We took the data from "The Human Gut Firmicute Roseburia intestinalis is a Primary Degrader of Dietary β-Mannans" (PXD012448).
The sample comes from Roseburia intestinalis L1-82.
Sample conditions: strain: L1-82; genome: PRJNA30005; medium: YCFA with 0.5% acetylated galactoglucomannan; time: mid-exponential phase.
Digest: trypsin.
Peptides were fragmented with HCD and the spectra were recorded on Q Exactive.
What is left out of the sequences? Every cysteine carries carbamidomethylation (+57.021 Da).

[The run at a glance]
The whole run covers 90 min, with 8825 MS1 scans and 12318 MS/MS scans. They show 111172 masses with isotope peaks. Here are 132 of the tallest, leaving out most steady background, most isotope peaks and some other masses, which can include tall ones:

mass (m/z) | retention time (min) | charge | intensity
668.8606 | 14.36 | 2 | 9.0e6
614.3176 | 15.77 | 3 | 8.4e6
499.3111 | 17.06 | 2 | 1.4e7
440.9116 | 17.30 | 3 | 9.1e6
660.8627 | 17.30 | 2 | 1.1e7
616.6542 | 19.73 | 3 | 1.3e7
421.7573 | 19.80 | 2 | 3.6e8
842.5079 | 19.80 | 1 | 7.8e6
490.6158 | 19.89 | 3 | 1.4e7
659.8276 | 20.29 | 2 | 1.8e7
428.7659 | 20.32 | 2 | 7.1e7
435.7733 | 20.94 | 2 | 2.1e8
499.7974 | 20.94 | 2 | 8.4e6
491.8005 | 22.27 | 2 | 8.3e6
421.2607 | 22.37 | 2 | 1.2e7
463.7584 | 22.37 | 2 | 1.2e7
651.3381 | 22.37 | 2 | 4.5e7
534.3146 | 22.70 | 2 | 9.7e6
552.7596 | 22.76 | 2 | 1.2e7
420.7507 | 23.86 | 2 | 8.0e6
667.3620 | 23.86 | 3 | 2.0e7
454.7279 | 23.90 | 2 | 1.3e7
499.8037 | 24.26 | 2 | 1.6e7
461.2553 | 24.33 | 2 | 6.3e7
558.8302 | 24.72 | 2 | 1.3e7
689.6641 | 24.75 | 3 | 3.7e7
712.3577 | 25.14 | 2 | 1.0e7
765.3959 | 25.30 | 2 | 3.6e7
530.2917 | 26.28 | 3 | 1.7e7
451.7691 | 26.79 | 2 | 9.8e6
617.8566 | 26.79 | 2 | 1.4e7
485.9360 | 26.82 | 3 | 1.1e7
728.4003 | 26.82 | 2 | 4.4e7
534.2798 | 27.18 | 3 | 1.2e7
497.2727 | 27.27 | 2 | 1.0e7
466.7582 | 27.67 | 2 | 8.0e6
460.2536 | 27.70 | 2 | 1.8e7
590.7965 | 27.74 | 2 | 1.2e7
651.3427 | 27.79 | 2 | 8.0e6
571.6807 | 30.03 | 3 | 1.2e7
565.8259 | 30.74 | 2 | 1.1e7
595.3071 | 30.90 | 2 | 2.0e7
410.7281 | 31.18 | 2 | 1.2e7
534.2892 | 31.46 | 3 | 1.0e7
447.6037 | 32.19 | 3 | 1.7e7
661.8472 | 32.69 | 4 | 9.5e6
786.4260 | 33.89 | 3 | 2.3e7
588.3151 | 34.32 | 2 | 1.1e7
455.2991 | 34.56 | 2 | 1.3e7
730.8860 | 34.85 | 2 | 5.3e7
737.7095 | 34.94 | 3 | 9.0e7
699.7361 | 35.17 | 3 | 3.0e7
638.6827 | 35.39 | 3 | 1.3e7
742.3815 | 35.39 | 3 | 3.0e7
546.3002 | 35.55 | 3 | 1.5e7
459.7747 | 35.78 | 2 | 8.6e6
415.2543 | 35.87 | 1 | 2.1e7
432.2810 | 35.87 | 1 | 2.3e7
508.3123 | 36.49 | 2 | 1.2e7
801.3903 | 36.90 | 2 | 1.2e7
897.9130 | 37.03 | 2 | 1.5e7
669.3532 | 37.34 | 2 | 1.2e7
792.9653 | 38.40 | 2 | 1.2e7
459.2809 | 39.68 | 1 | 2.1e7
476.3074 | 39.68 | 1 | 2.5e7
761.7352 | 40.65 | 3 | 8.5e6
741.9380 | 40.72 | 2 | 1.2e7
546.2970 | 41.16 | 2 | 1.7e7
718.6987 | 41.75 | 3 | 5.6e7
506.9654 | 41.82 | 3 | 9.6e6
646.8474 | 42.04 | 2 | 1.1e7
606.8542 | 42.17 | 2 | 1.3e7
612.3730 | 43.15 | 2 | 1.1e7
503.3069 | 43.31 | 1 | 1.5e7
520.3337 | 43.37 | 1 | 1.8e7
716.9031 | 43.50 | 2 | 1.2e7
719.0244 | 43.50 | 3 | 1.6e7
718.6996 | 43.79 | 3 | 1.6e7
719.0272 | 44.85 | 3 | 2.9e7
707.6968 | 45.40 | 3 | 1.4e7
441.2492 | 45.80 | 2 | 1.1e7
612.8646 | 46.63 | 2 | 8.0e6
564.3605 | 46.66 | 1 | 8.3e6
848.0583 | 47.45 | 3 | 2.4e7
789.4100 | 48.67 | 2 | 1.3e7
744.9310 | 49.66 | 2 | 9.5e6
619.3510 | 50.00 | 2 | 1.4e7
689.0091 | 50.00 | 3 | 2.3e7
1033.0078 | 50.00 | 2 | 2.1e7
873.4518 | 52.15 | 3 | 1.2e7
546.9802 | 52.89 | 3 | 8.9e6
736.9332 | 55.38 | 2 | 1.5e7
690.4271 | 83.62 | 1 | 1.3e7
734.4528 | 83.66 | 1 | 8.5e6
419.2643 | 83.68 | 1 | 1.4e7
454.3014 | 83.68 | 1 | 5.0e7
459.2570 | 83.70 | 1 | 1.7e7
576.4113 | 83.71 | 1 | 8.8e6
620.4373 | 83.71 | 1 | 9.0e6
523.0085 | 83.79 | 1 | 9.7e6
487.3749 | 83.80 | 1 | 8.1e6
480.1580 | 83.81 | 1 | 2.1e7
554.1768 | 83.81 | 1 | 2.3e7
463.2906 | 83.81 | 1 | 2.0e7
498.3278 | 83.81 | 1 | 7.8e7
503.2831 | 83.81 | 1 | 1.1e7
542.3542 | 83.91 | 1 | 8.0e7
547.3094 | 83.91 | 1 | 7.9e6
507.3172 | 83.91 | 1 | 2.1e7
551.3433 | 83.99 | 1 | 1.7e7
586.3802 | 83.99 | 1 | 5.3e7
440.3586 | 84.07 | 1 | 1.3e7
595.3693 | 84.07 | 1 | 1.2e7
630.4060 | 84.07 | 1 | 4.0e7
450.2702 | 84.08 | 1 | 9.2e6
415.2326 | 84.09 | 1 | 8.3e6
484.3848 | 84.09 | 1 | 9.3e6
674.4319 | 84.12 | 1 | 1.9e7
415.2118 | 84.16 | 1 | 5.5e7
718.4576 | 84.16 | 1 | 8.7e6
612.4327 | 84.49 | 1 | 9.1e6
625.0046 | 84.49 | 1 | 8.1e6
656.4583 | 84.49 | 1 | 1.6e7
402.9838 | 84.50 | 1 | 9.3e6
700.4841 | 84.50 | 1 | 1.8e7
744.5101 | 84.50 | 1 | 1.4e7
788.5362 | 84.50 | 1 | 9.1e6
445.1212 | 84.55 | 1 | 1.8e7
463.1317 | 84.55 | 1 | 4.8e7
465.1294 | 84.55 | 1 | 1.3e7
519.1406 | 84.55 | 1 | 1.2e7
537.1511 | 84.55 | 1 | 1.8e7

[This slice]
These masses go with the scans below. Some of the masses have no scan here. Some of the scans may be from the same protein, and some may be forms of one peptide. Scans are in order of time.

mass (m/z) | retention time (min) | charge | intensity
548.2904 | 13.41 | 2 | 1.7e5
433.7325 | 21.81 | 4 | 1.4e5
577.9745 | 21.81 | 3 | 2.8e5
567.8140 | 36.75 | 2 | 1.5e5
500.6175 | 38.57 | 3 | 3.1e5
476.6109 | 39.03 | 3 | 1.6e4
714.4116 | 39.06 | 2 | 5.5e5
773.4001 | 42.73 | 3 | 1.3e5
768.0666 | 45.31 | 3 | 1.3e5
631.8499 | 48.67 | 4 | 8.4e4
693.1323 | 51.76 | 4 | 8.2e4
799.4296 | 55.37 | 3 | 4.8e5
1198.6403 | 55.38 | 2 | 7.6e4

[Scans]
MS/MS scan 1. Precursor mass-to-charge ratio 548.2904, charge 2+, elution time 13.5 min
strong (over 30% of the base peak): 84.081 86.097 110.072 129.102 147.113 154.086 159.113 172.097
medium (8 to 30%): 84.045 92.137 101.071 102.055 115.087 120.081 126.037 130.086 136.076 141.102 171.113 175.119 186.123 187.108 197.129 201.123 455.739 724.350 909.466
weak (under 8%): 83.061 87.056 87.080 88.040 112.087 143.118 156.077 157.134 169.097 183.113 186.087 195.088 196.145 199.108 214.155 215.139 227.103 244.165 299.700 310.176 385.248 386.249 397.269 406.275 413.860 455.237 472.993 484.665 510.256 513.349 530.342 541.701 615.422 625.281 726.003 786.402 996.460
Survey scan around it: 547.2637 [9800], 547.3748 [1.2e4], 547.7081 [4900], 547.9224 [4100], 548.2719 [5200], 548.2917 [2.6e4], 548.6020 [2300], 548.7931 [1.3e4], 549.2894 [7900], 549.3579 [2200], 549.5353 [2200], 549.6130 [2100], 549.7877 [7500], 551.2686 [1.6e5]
Proposed sequence: SVGKVDEAYK (secure, 99%)
From: Small ribosomal subunit protein uS2 (rpsB, A0AAQ2UBM2)
Interpreted peaks: y1-H2O (129.102); imm. K-NH3 (84.081); a2 (159.113); y1 (147.113); y1-NH3 (130.086); imm. Y (136.076); b2 (187.108); y8 (909.466); imm. E-H2O (84.045); y6 (724.350); imm. E (102.055); y5 (625.281); y8²⁺ (455.237); imm. D (88.040); b2-H2O (169.097); y2 (310.176); b8 (786.402); y4 (510.256)

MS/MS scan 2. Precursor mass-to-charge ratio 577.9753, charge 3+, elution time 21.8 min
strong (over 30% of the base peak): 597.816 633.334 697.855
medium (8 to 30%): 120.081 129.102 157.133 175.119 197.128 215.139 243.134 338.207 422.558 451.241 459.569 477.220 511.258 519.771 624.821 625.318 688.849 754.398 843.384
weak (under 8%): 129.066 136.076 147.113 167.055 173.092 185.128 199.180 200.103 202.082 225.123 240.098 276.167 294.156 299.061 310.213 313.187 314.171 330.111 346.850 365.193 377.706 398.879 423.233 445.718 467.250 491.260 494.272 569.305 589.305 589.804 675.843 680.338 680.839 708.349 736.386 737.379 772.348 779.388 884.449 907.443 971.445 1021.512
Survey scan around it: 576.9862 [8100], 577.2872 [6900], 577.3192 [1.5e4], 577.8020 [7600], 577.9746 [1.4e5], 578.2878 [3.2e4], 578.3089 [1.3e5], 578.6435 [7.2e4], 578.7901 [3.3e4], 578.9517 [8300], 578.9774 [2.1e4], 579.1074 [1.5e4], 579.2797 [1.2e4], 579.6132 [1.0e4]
Proposed sequence: [Gln->pyro-Glu]-QLLEAGVHFGHQTRR (secure, 99%)
From: Small ribosomal subunit protein uS2 (rpsB, A0AAQ2UBM2)
Interpreted peaks: y11²⁺ (633.334); y12²⁺ (697.855); y10²⁺ (597.816); y1 (175.119); internal LE (243.134); y8²⁺ (519.771); b3 (338.207); y12-H2O²⁺ (688.849); a2 (197.128); y7²⁺ (451.241); y11-NH3²⁺ iso1 (625.318); y11-NH3²⁺ (624.821); internal LE-CO (215.139); y8-NH3²⁺ (511.258); imm. F (120.081); y9²⁺ (569.305); y6-NH3 (737.379); a3 (310.213); y7-NH3 (884.449); y10-NH3²⁺ iso1 (589.804); y10-NH3²⁺ (589.305); b4 (467.250); y6²⁺ (377.706); internal GVH (294.156); b2 (225.123); internal LEA (314.171); internal AGVH (365.193); internal AG (129.066); y8-NH3 (1021.512)

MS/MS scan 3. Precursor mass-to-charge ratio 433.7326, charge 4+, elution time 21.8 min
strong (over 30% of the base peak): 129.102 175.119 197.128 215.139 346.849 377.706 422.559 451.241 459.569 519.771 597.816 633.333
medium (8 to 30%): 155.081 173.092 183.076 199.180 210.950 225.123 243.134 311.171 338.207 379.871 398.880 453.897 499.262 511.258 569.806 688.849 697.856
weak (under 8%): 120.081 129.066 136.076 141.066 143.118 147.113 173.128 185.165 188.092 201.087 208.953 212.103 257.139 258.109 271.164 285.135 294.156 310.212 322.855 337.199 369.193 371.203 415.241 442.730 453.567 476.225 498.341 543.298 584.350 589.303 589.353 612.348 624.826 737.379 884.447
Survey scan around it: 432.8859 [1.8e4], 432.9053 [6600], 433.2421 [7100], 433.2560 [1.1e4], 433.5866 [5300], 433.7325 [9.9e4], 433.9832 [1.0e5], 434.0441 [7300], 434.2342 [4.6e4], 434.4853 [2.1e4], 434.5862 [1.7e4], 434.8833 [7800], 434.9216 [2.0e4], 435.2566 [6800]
The same neutral mass as scan 2, in a different charge state and at about the same time. Shared peaks include scan 2's b3, y1, y6²⁺, y7²⁺, y8²⁺, y10²⁺, y11²⁺ and y12²⁺.
Proposed sequence: [Gln->pyro-Glu]-QLLEAGVHFGHQTRR (secure, 99%)
From: Small ribosomal subunit protein uS2 (rpsB, A0AAQ2UBM2)
Interpreted peaks: y8²⁺ (519.771); y7²⁺ (451.241); y8³⁺ (346.849); y11³⁺ (422.559); a2 (197.128); y10²⁺ (597.816); y1 (175.119); y6²⁺ (377.706); y11²⁺ (633.333); internal LE-CO (215.139); internal LE (243.134); y10³⁺ (398.880); internal EA-CO (173.092); y12²⁺ (697.856); internal EA-H2O (183.076); y12-H2O²⁺ (688.849); y8-NH3²⁺ (511.258); b2 (225.123); y9³⁺ (379.871); b3 (338.207); internal AG (129.066); internal HF (285.135); internal GVH (294.156); internal HF-CO (257.139); imm. F (120.081); y11-NH3²⁺ (624.826); y7-NH3²⁺ (442.730); a3 (310.212); y6-NH3²⁺ (369.193); internal EAG (258.109); y3-NH3 (415.241); y7-NH3 (884.447); internal EA (201.087); y10-NH3²⁺ (589.303); y4-NH3 (543.298); y6-NH3 (737.379)

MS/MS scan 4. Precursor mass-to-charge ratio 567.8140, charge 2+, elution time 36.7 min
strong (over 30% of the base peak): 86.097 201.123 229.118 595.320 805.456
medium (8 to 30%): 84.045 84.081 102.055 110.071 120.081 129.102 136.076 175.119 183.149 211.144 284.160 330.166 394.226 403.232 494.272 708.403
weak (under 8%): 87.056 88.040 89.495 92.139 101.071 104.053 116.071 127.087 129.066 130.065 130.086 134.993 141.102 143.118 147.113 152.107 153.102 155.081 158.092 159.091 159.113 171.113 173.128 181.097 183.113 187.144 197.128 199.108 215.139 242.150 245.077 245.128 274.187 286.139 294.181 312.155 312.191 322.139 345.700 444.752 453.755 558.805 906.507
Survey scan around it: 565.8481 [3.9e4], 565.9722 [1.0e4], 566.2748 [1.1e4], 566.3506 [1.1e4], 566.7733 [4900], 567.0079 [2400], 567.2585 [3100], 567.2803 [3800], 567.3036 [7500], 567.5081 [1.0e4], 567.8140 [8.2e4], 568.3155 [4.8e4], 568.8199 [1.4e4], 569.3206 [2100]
Proposed sequence: DLTPLTGYVR (secure, 99%)
From: Cys-tRNA(Pro)/Cys-tRNA(Cys) deacylase (ROSINTL182_06210, C7G8I4)
Interpreted peaks: a2 (201.123); y7 (805.456); imm. L/I (86.097); b2 (229.118); y5 (595.320); internal PL-CO (183.149); y7²⁺ (403.232); y6 (708.403); y1 (175.119); imm. Y (136.076); y4 (494.272); internal PL (211.144); b3 (330.166); y7-H2O²⁺ (394.226); y8 (906.507); internal LT (215.139); internal LTP-H2O (294.181); internal LTP (312.191); y8-H2O²⁺ (444.752); internal TP-CO (171.113); y8²⁺ (453.755); internal TP (199.108); a1 (88.040); internal LT-H2O (197.128); internal LT-CO (187.144); y2 (274.187); internal TP-H2O (181.097); internal TGY (322.139); y6-H2O²⁺ (345.700); y1-NH3 (158.092); b3-H2O (312.155); parent-H2O²⁺ (558.805)

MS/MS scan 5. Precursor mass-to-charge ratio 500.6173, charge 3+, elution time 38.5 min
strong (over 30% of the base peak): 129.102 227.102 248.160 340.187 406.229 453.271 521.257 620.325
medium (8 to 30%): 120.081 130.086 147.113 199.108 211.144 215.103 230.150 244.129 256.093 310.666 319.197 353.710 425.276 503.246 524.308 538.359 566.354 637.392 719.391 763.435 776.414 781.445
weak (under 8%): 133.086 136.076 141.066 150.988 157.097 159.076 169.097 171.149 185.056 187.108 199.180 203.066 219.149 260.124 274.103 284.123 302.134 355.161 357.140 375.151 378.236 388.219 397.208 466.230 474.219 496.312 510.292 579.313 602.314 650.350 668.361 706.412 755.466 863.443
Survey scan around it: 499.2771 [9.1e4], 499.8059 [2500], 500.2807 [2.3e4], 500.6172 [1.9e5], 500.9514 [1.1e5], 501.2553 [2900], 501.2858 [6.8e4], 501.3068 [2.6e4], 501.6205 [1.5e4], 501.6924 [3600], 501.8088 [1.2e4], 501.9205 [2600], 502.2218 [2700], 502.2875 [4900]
Proposed sequence: GEPILPVTDTTKTK (favoured, 80%)
From: AAA+ ATPase domain-containing protein (DW856_03600, A0A413ZBA2), if the peptide is right
Interpreted peaks: y1-H2O (129.102); y2 (248.160); y1 (147.113); y1-NH3 (130.086); y7-H2O (776.414); y2-H2O (230.150); b13-H2O²⁺ (668.361); b3 (284.123); b7 (706.412); a2 (159.076); b4 (397.208); b5 (510.292)

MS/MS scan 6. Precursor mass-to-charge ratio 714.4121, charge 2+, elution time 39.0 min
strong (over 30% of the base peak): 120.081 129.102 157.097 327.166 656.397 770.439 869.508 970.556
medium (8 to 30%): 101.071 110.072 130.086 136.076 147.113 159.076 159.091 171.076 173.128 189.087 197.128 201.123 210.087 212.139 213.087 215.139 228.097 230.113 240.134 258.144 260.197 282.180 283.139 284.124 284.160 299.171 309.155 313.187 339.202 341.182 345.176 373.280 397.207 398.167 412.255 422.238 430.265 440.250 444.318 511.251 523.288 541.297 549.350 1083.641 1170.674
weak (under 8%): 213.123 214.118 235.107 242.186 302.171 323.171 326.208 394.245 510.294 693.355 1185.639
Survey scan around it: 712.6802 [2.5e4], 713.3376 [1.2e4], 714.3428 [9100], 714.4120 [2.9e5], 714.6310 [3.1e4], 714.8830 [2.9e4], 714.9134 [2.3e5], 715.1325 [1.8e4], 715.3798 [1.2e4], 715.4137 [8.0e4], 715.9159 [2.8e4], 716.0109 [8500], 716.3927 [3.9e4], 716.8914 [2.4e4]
Proposed sequence: VGTSITVNPDALLK (secure, 99%)
From: Cys-tRNA(Pro)/Cys-tRNA(Cys) deacylase (ROSINTL182_06210, C7G8I4)
Interpreted peaks: y9 (970.556); y6 (656.397); y7 (770.439); a2 (129.102); b4-H2O (327.166); y8 (869.508); b2 (157.097); internal SI-CO (173.128); y1 (147.113); y4 (444.318); b3 (258.144); y10 (1083.641); internal SI (201.123); internal PDA (284.124); internal TS-H2O (171.076); internal TSI-H2O (284.160); y2 (260.197); internal PDAL (397.207); b5-H2O (440.250); b3-H2O (240.134); internal IT-H2O (197.128); y11 (1170.674); internal GT (159.076); y1-NH3 (130.086); y3 (373.280); internal NPDA (398.167); internal IT (215.139); internal PD (213.087); b6-H2O (541.297); b4 (345.176); internal TS (189.087); internal PDALL (510.294); internal VN (214.118); internal TSI (302.171); y2-H2O (242.186)

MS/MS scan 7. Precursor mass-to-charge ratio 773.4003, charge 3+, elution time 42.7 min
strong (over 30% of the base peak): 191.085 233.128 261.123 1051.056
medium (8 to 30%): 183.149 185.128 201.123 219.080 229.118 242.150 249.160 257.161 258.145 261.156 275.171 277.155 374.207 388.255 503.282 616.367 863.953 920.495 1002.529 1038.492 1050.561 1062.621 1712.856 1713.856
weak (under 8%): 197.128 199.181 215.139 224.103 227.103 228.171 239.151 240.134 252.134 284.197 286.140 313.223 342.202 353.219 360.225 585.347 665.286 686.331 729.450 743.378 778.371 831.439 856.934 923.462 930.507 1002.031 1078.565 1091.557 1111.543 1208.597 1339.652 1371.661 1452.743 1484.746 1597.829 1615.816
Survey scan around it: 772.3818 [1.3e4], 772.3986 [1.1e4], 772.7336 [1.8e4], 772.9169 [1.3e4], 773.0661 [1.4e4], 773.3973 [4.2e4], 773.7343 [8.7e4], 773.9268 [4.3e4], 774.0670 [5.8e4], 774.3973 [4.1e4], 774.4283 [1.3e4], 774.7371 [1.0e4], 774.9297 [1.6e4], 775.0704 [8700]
Proposed sequence: M[Oxidation]APYIYTERN[Deamidated]GIYIIDLQK (probable, 95%)
From: Small ribosomal subunit protein uS2 (rpsB, A0AAQ2UBM2)
Interpreted peaks: a2 (191.085); y17²⁺ iso1 (1051.056); b2 (219.080); y2-NH3 (258.145); y3 (388.255); y17²⁺ (1050.561); y4 (503.282); y2 (275.171); y5 (616.367); y14²⁺ (863.953); y9 (1062.621); y15²⁺ (920.495); internal PYI (374.207); y2-H2O (257.161); y16²⁺ iso1 (1002.529); internal IID (342.202); y16²⁺ (1002.031); y6 (729.450); b3-CH4SO (252.134); internal N[Deamidated]GI (286.140)

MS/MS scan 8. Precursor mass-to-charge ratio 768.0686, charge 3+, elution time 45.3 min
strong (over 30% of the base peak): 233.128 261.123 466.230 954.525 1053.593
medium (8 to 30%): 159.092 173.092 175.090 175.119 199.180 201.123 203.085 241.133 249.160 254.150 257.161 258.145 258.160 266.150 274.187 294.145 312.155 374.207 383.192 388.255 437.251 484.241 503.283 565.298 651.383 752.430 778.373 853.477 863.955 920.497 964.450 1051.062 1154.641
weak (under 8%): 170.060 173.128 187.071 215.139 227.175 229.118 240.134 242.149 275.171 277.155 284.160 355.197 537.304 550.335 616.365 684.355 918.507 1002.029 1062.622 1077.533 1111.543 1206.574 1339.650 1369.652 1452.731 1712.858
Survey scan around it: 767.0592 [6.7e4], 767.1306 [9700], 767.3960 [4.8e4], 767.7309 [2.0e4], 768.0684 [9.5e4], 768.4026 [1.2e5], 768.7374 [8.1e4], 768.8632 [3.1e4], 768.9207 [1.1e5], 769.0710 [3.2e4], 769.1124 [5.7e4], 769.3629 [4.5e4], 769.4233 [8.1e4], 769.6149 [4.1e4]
Compared with scan 7, this peptide measures about 16.00 Da lighter. The peaks in common include that scan's y2, y3, y4, y5, y9, y14²⁺, y15²⁺ and y16²⁺. Shifted by that mass: that scan's b2 to 203.085.
Proposed sequence: MAPYIYTERN[Deamidated]GIYIIDLQK (probable, 95%)
From: Small ribosomal subunit protein uS2 (rpsB, A0AAQ2UBM2)
Interpreted peaks: a2 (175.090); y15²⁺ (920.497); y14²⁺ (863.955); b13-H2O²⁺ (778.373); y2-NH3 (258.145); y3 (388.255); y4 (503.283); b2 (203.085); y2-H2O (257.161); y16²⁺ (1002.029); y2 (275.171); y5 (616.365); y9 (1062.622)

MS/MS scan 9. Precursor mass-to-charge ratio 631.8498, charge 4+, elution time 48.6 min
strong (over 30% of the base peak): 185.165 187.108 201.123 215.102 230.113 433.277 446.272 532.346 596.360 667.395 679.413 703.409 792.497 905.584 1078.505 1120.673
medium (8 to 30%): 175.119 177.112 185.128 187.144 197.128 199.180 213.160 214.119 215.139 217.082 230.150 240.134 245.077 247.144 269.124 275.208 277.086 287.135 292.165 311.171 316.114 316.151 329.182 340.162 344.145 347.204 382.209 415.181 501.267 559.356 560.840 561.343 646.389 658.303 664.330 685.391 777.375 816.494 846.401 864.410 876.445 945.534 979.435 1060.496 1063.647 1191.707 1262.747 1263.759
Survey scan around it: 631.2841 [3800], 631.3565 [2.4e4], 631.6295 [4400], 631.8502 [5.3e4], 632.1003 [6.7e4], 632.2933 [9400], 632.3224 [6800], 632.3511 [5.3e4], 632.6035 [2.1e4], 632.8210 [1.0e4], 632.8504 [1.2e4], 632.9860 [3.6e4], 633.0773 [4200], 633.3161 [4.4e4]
Proposed sequence: VDEAYKAVSDIAAAGGTILFVGTKK (secure, 99%)
From: Small ribosomal subunit protein uS2 (rpsB, A0AAQ2UBM2)
Interpreted peaks: b2 (215.102); y7 (792.497); y6 (679.413); y11 (1120.673); b10 (1078.505); y4 (433.277); a2 (187.108); y12²⁺ (596.360); y14²⁺ (667.395); y5 (532.346); y8 (905.584); y12 (1191.707); internal DEA (316.114); internal DE (245.077); y11²⁺ iso1 (561.343); b7 (777.375); y11²⁺ (560.840); b3 (344.145); y10 (1063.647); b8 (876.445); y2 (275.208); a3 (316.151); internal TI (215.139); internal TI-CO (187.144); b4 (415.181); internal DE-CO (217.082); internal IA (185.128); internal YK (292.165); internal FV (247.144); internal TK (230.150); y13 (1262.747); internal GGTI (329.182); internal AGGT (287.135); internal TI-H2O (197.128); internal AAA (214.119); b10-H2O (1060.496)

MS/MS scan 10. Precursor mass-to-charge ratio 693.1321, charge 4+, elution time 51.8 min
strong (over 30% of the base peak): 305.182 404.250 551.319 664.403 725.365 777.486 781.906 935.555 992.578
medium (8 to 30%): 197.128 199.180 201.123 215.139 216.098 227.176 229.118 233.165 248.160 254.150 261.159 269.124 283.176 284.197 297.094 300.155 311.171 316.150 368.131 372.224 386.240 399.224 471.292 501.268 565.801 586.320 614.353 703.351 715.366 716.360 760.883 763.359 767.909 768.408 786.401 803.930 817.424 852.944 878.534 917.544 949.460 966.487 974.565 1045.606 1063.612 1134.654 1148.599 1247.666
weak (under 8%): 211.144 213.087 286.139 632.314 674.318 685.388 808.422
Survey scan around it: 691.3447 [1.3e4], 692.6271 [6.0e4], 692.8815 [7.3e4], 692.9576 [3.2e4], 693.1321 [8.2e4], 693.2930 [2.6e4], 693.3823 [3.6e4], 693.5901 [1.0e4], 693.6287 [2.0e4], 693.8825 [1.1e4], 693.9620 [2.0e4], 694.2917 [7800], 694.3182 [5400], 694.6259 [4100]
Proposed sequence: SVGKVDEAYKAVSDIAAAGGTILFVGTK at M+2 (secure, 99%)
From: Small ribosomal subunit protein uS2 (rpsB, A0AAQ2UBM2)
Interpreted peaks: b14²⁺ (725.365); y10 (992.578); y6 (664.403); y5 (551.319); y4 (404.250); y3 (305.182); b15²⁺ (781.906); y9 (935.555); y7 (777.486); internal TI (215.139); b16²⁺ (817.424); internal DI-CO (201.123); y10-H2O (974.565); internal DI (229.118); y11 (1063.612); b5 (471.292); b8 (786.401); b9 (949.460); b7 (715.366); internal TI-H2O (197.128); y12 (1134.654); b6 (586.320); internal LF (261.159); y8 (878.534); y4-H2O (386.240); y9-H2O (917.544); y2 (248.160); b17²⁺ (852.944); y11-H2O (1045.606); internal GGT (216.098); b14-H2O²⁺ (716.360); internal IL (227.176); b4 (372.224); internal SDI (316.150); internal LF-CO (233.165); b11-H2O²⁺ (565.801); b11 (1148.599); internal IL-CO (199.180); b12 (1247.666); internal DIA (300.155); b16-H2O²⁺ (808.422)

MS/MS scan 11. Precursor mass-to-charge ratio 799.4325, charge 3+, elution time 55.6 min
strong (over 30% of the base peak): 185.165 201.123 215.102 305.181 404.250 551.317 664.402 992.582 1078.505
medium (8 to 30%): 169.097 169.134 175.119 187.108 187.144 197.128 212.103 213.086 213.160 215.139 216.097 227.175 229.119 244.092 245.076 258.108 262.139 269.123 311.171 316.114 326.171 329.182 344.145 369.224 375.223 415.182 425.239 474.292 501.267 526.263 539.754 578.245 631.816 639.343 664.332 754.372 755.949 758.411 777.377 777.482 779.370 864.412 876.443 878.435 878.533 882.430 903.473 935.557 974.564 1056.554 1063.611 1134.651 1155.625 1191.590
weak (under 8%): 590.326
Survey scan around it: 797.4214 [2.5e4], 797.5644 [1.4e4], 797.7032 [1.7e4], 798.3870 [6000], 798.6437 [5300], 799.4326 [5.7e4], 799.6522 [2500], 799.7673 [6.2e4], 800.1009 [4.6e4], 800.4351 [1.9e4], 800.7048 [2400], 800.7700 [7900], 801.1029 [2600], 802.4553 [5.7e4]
Compared with scan 9, the neutral mass is about 128.09 Da lighter. Recurring here: that scan's b2, b3, b4, b7, b8 and b10. Shifted by that mass: scan 9's y4 to 305.181 (y3 here), y5 to 404.250 (y4 here), y6 to 551.317 (y5 here), y7 to 664.402 (y6 here), y8 to 777.482 (y7 here).
Proposed sequence: VDEAYKAVSDIAAAGGTILFVGTK (secure, 99%)
From: Small ribosomal subunit protein uS2 (rpsB, A0AAQ2UBM2)
Interpreted peaks: b10 (1078.505); y10 (992.582); y4 (404.250); y3 (305.181); y5 (551.317); internal DI-CO (201.123); y6 (664.402); b2 (215.102); y9 (935.557); b10²⁺ (539.754); internal TI-H2O (197.128); y11 (1063.611); b8 (876.443); internal DI (229.119); internal TI (215.139); y7 (777.482); y12 (1134.651); b3 (344.145); internal DEA (316.114); internal TI-CO (187.144); b4 (415.182); b7 (777.377); b11 (1191.590); a2 (187.108); b5 (578.245); internal DE (245.076); internal GGT (216.097); internal IL (227.175); y10-H2O (974.564); internal GGTI (329.182); y8 (878.533); b12²⁺ (631.816)
Probably mixed in: VIPVNTNLDQFVEQPVEVLDK [z=3] - b2 (213.160); y2 (262.139); y3 (375.223); y4 (474.292); y9 (1056.554); y10 (1155.625)

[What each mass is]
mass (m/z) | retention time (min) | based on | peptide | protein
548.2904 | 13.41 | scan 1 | SVGKVDEAYK | rpsB
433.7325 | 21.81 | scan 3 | [Gln->pyro-Glu]-QLLEAGVHFGHQTRR | rpsB
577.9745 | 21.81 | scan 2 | [Gln->pyro-Glu]-QLLEAGVHFGHQTRR | rpsB
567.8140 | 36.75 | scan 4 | DLTPLTGYVR | Cys-tRNA(Pro)/Cys-tRNA(Cys) deacylase (C7G8I4)
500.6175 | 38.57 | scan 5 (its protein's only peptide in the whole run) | GEPILPVTDTTKTK (uncertain) | AAA+ ATPase domain-containing protein (A0A413ZBA2), if the peptide is right (rests on one peptide)
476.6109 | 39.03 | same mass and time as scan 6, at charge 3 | VGTSITVNPDALLK | Cys-tRNA(Pro)/Cys-tRNA(Cys) deacylase (C7G8I4)
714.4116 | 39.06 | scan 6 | VGTSITVNPDALLK | Cys-tRNA(Pro)/Cys-tRNA(Cys) deacylase (C7G8I4)
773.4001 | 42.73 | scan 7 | M[Oxidation]APYIYTERN[Deamidated]GIYIIDLQK | rpsB
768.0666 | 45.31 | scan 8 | MAPYIYTERN[Deamidated]GIYIIDLQK | rpsB
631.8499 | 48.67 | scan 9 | VDEAYKAVSDIAAAGGTILFVGTKK | rpsB
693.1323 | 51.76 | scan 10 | SVGKVDEAYKAVSDIAAAGGTILFVGTK at M+2 | rpsB
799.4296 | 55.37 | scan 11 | VDEAYKAVSDIAAAGGTILFVGTK | rpsB
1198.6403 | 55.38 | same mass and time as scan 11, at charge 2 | VDEAYKAVSDIAAAGGTILFVGTK | rpsB

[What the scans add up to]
- Scans 1, 2, 3, 7, 8, 9, 10 and 11: 6 peptides of Small ribosomal subunit protein uS2 (rpsB, A0AAQ2UBM2). These scans cover residues 8-22 and 27-74 of its 247 residues.
- Scans 4 and 6: 2 peptides of Cys-tRNA(Pro)/Cys-tRNA(Cys) deacylase (ROSINTL182_06210, C7G8I4). These scans cover residues 103-112 and 145-158 of its 171 residues.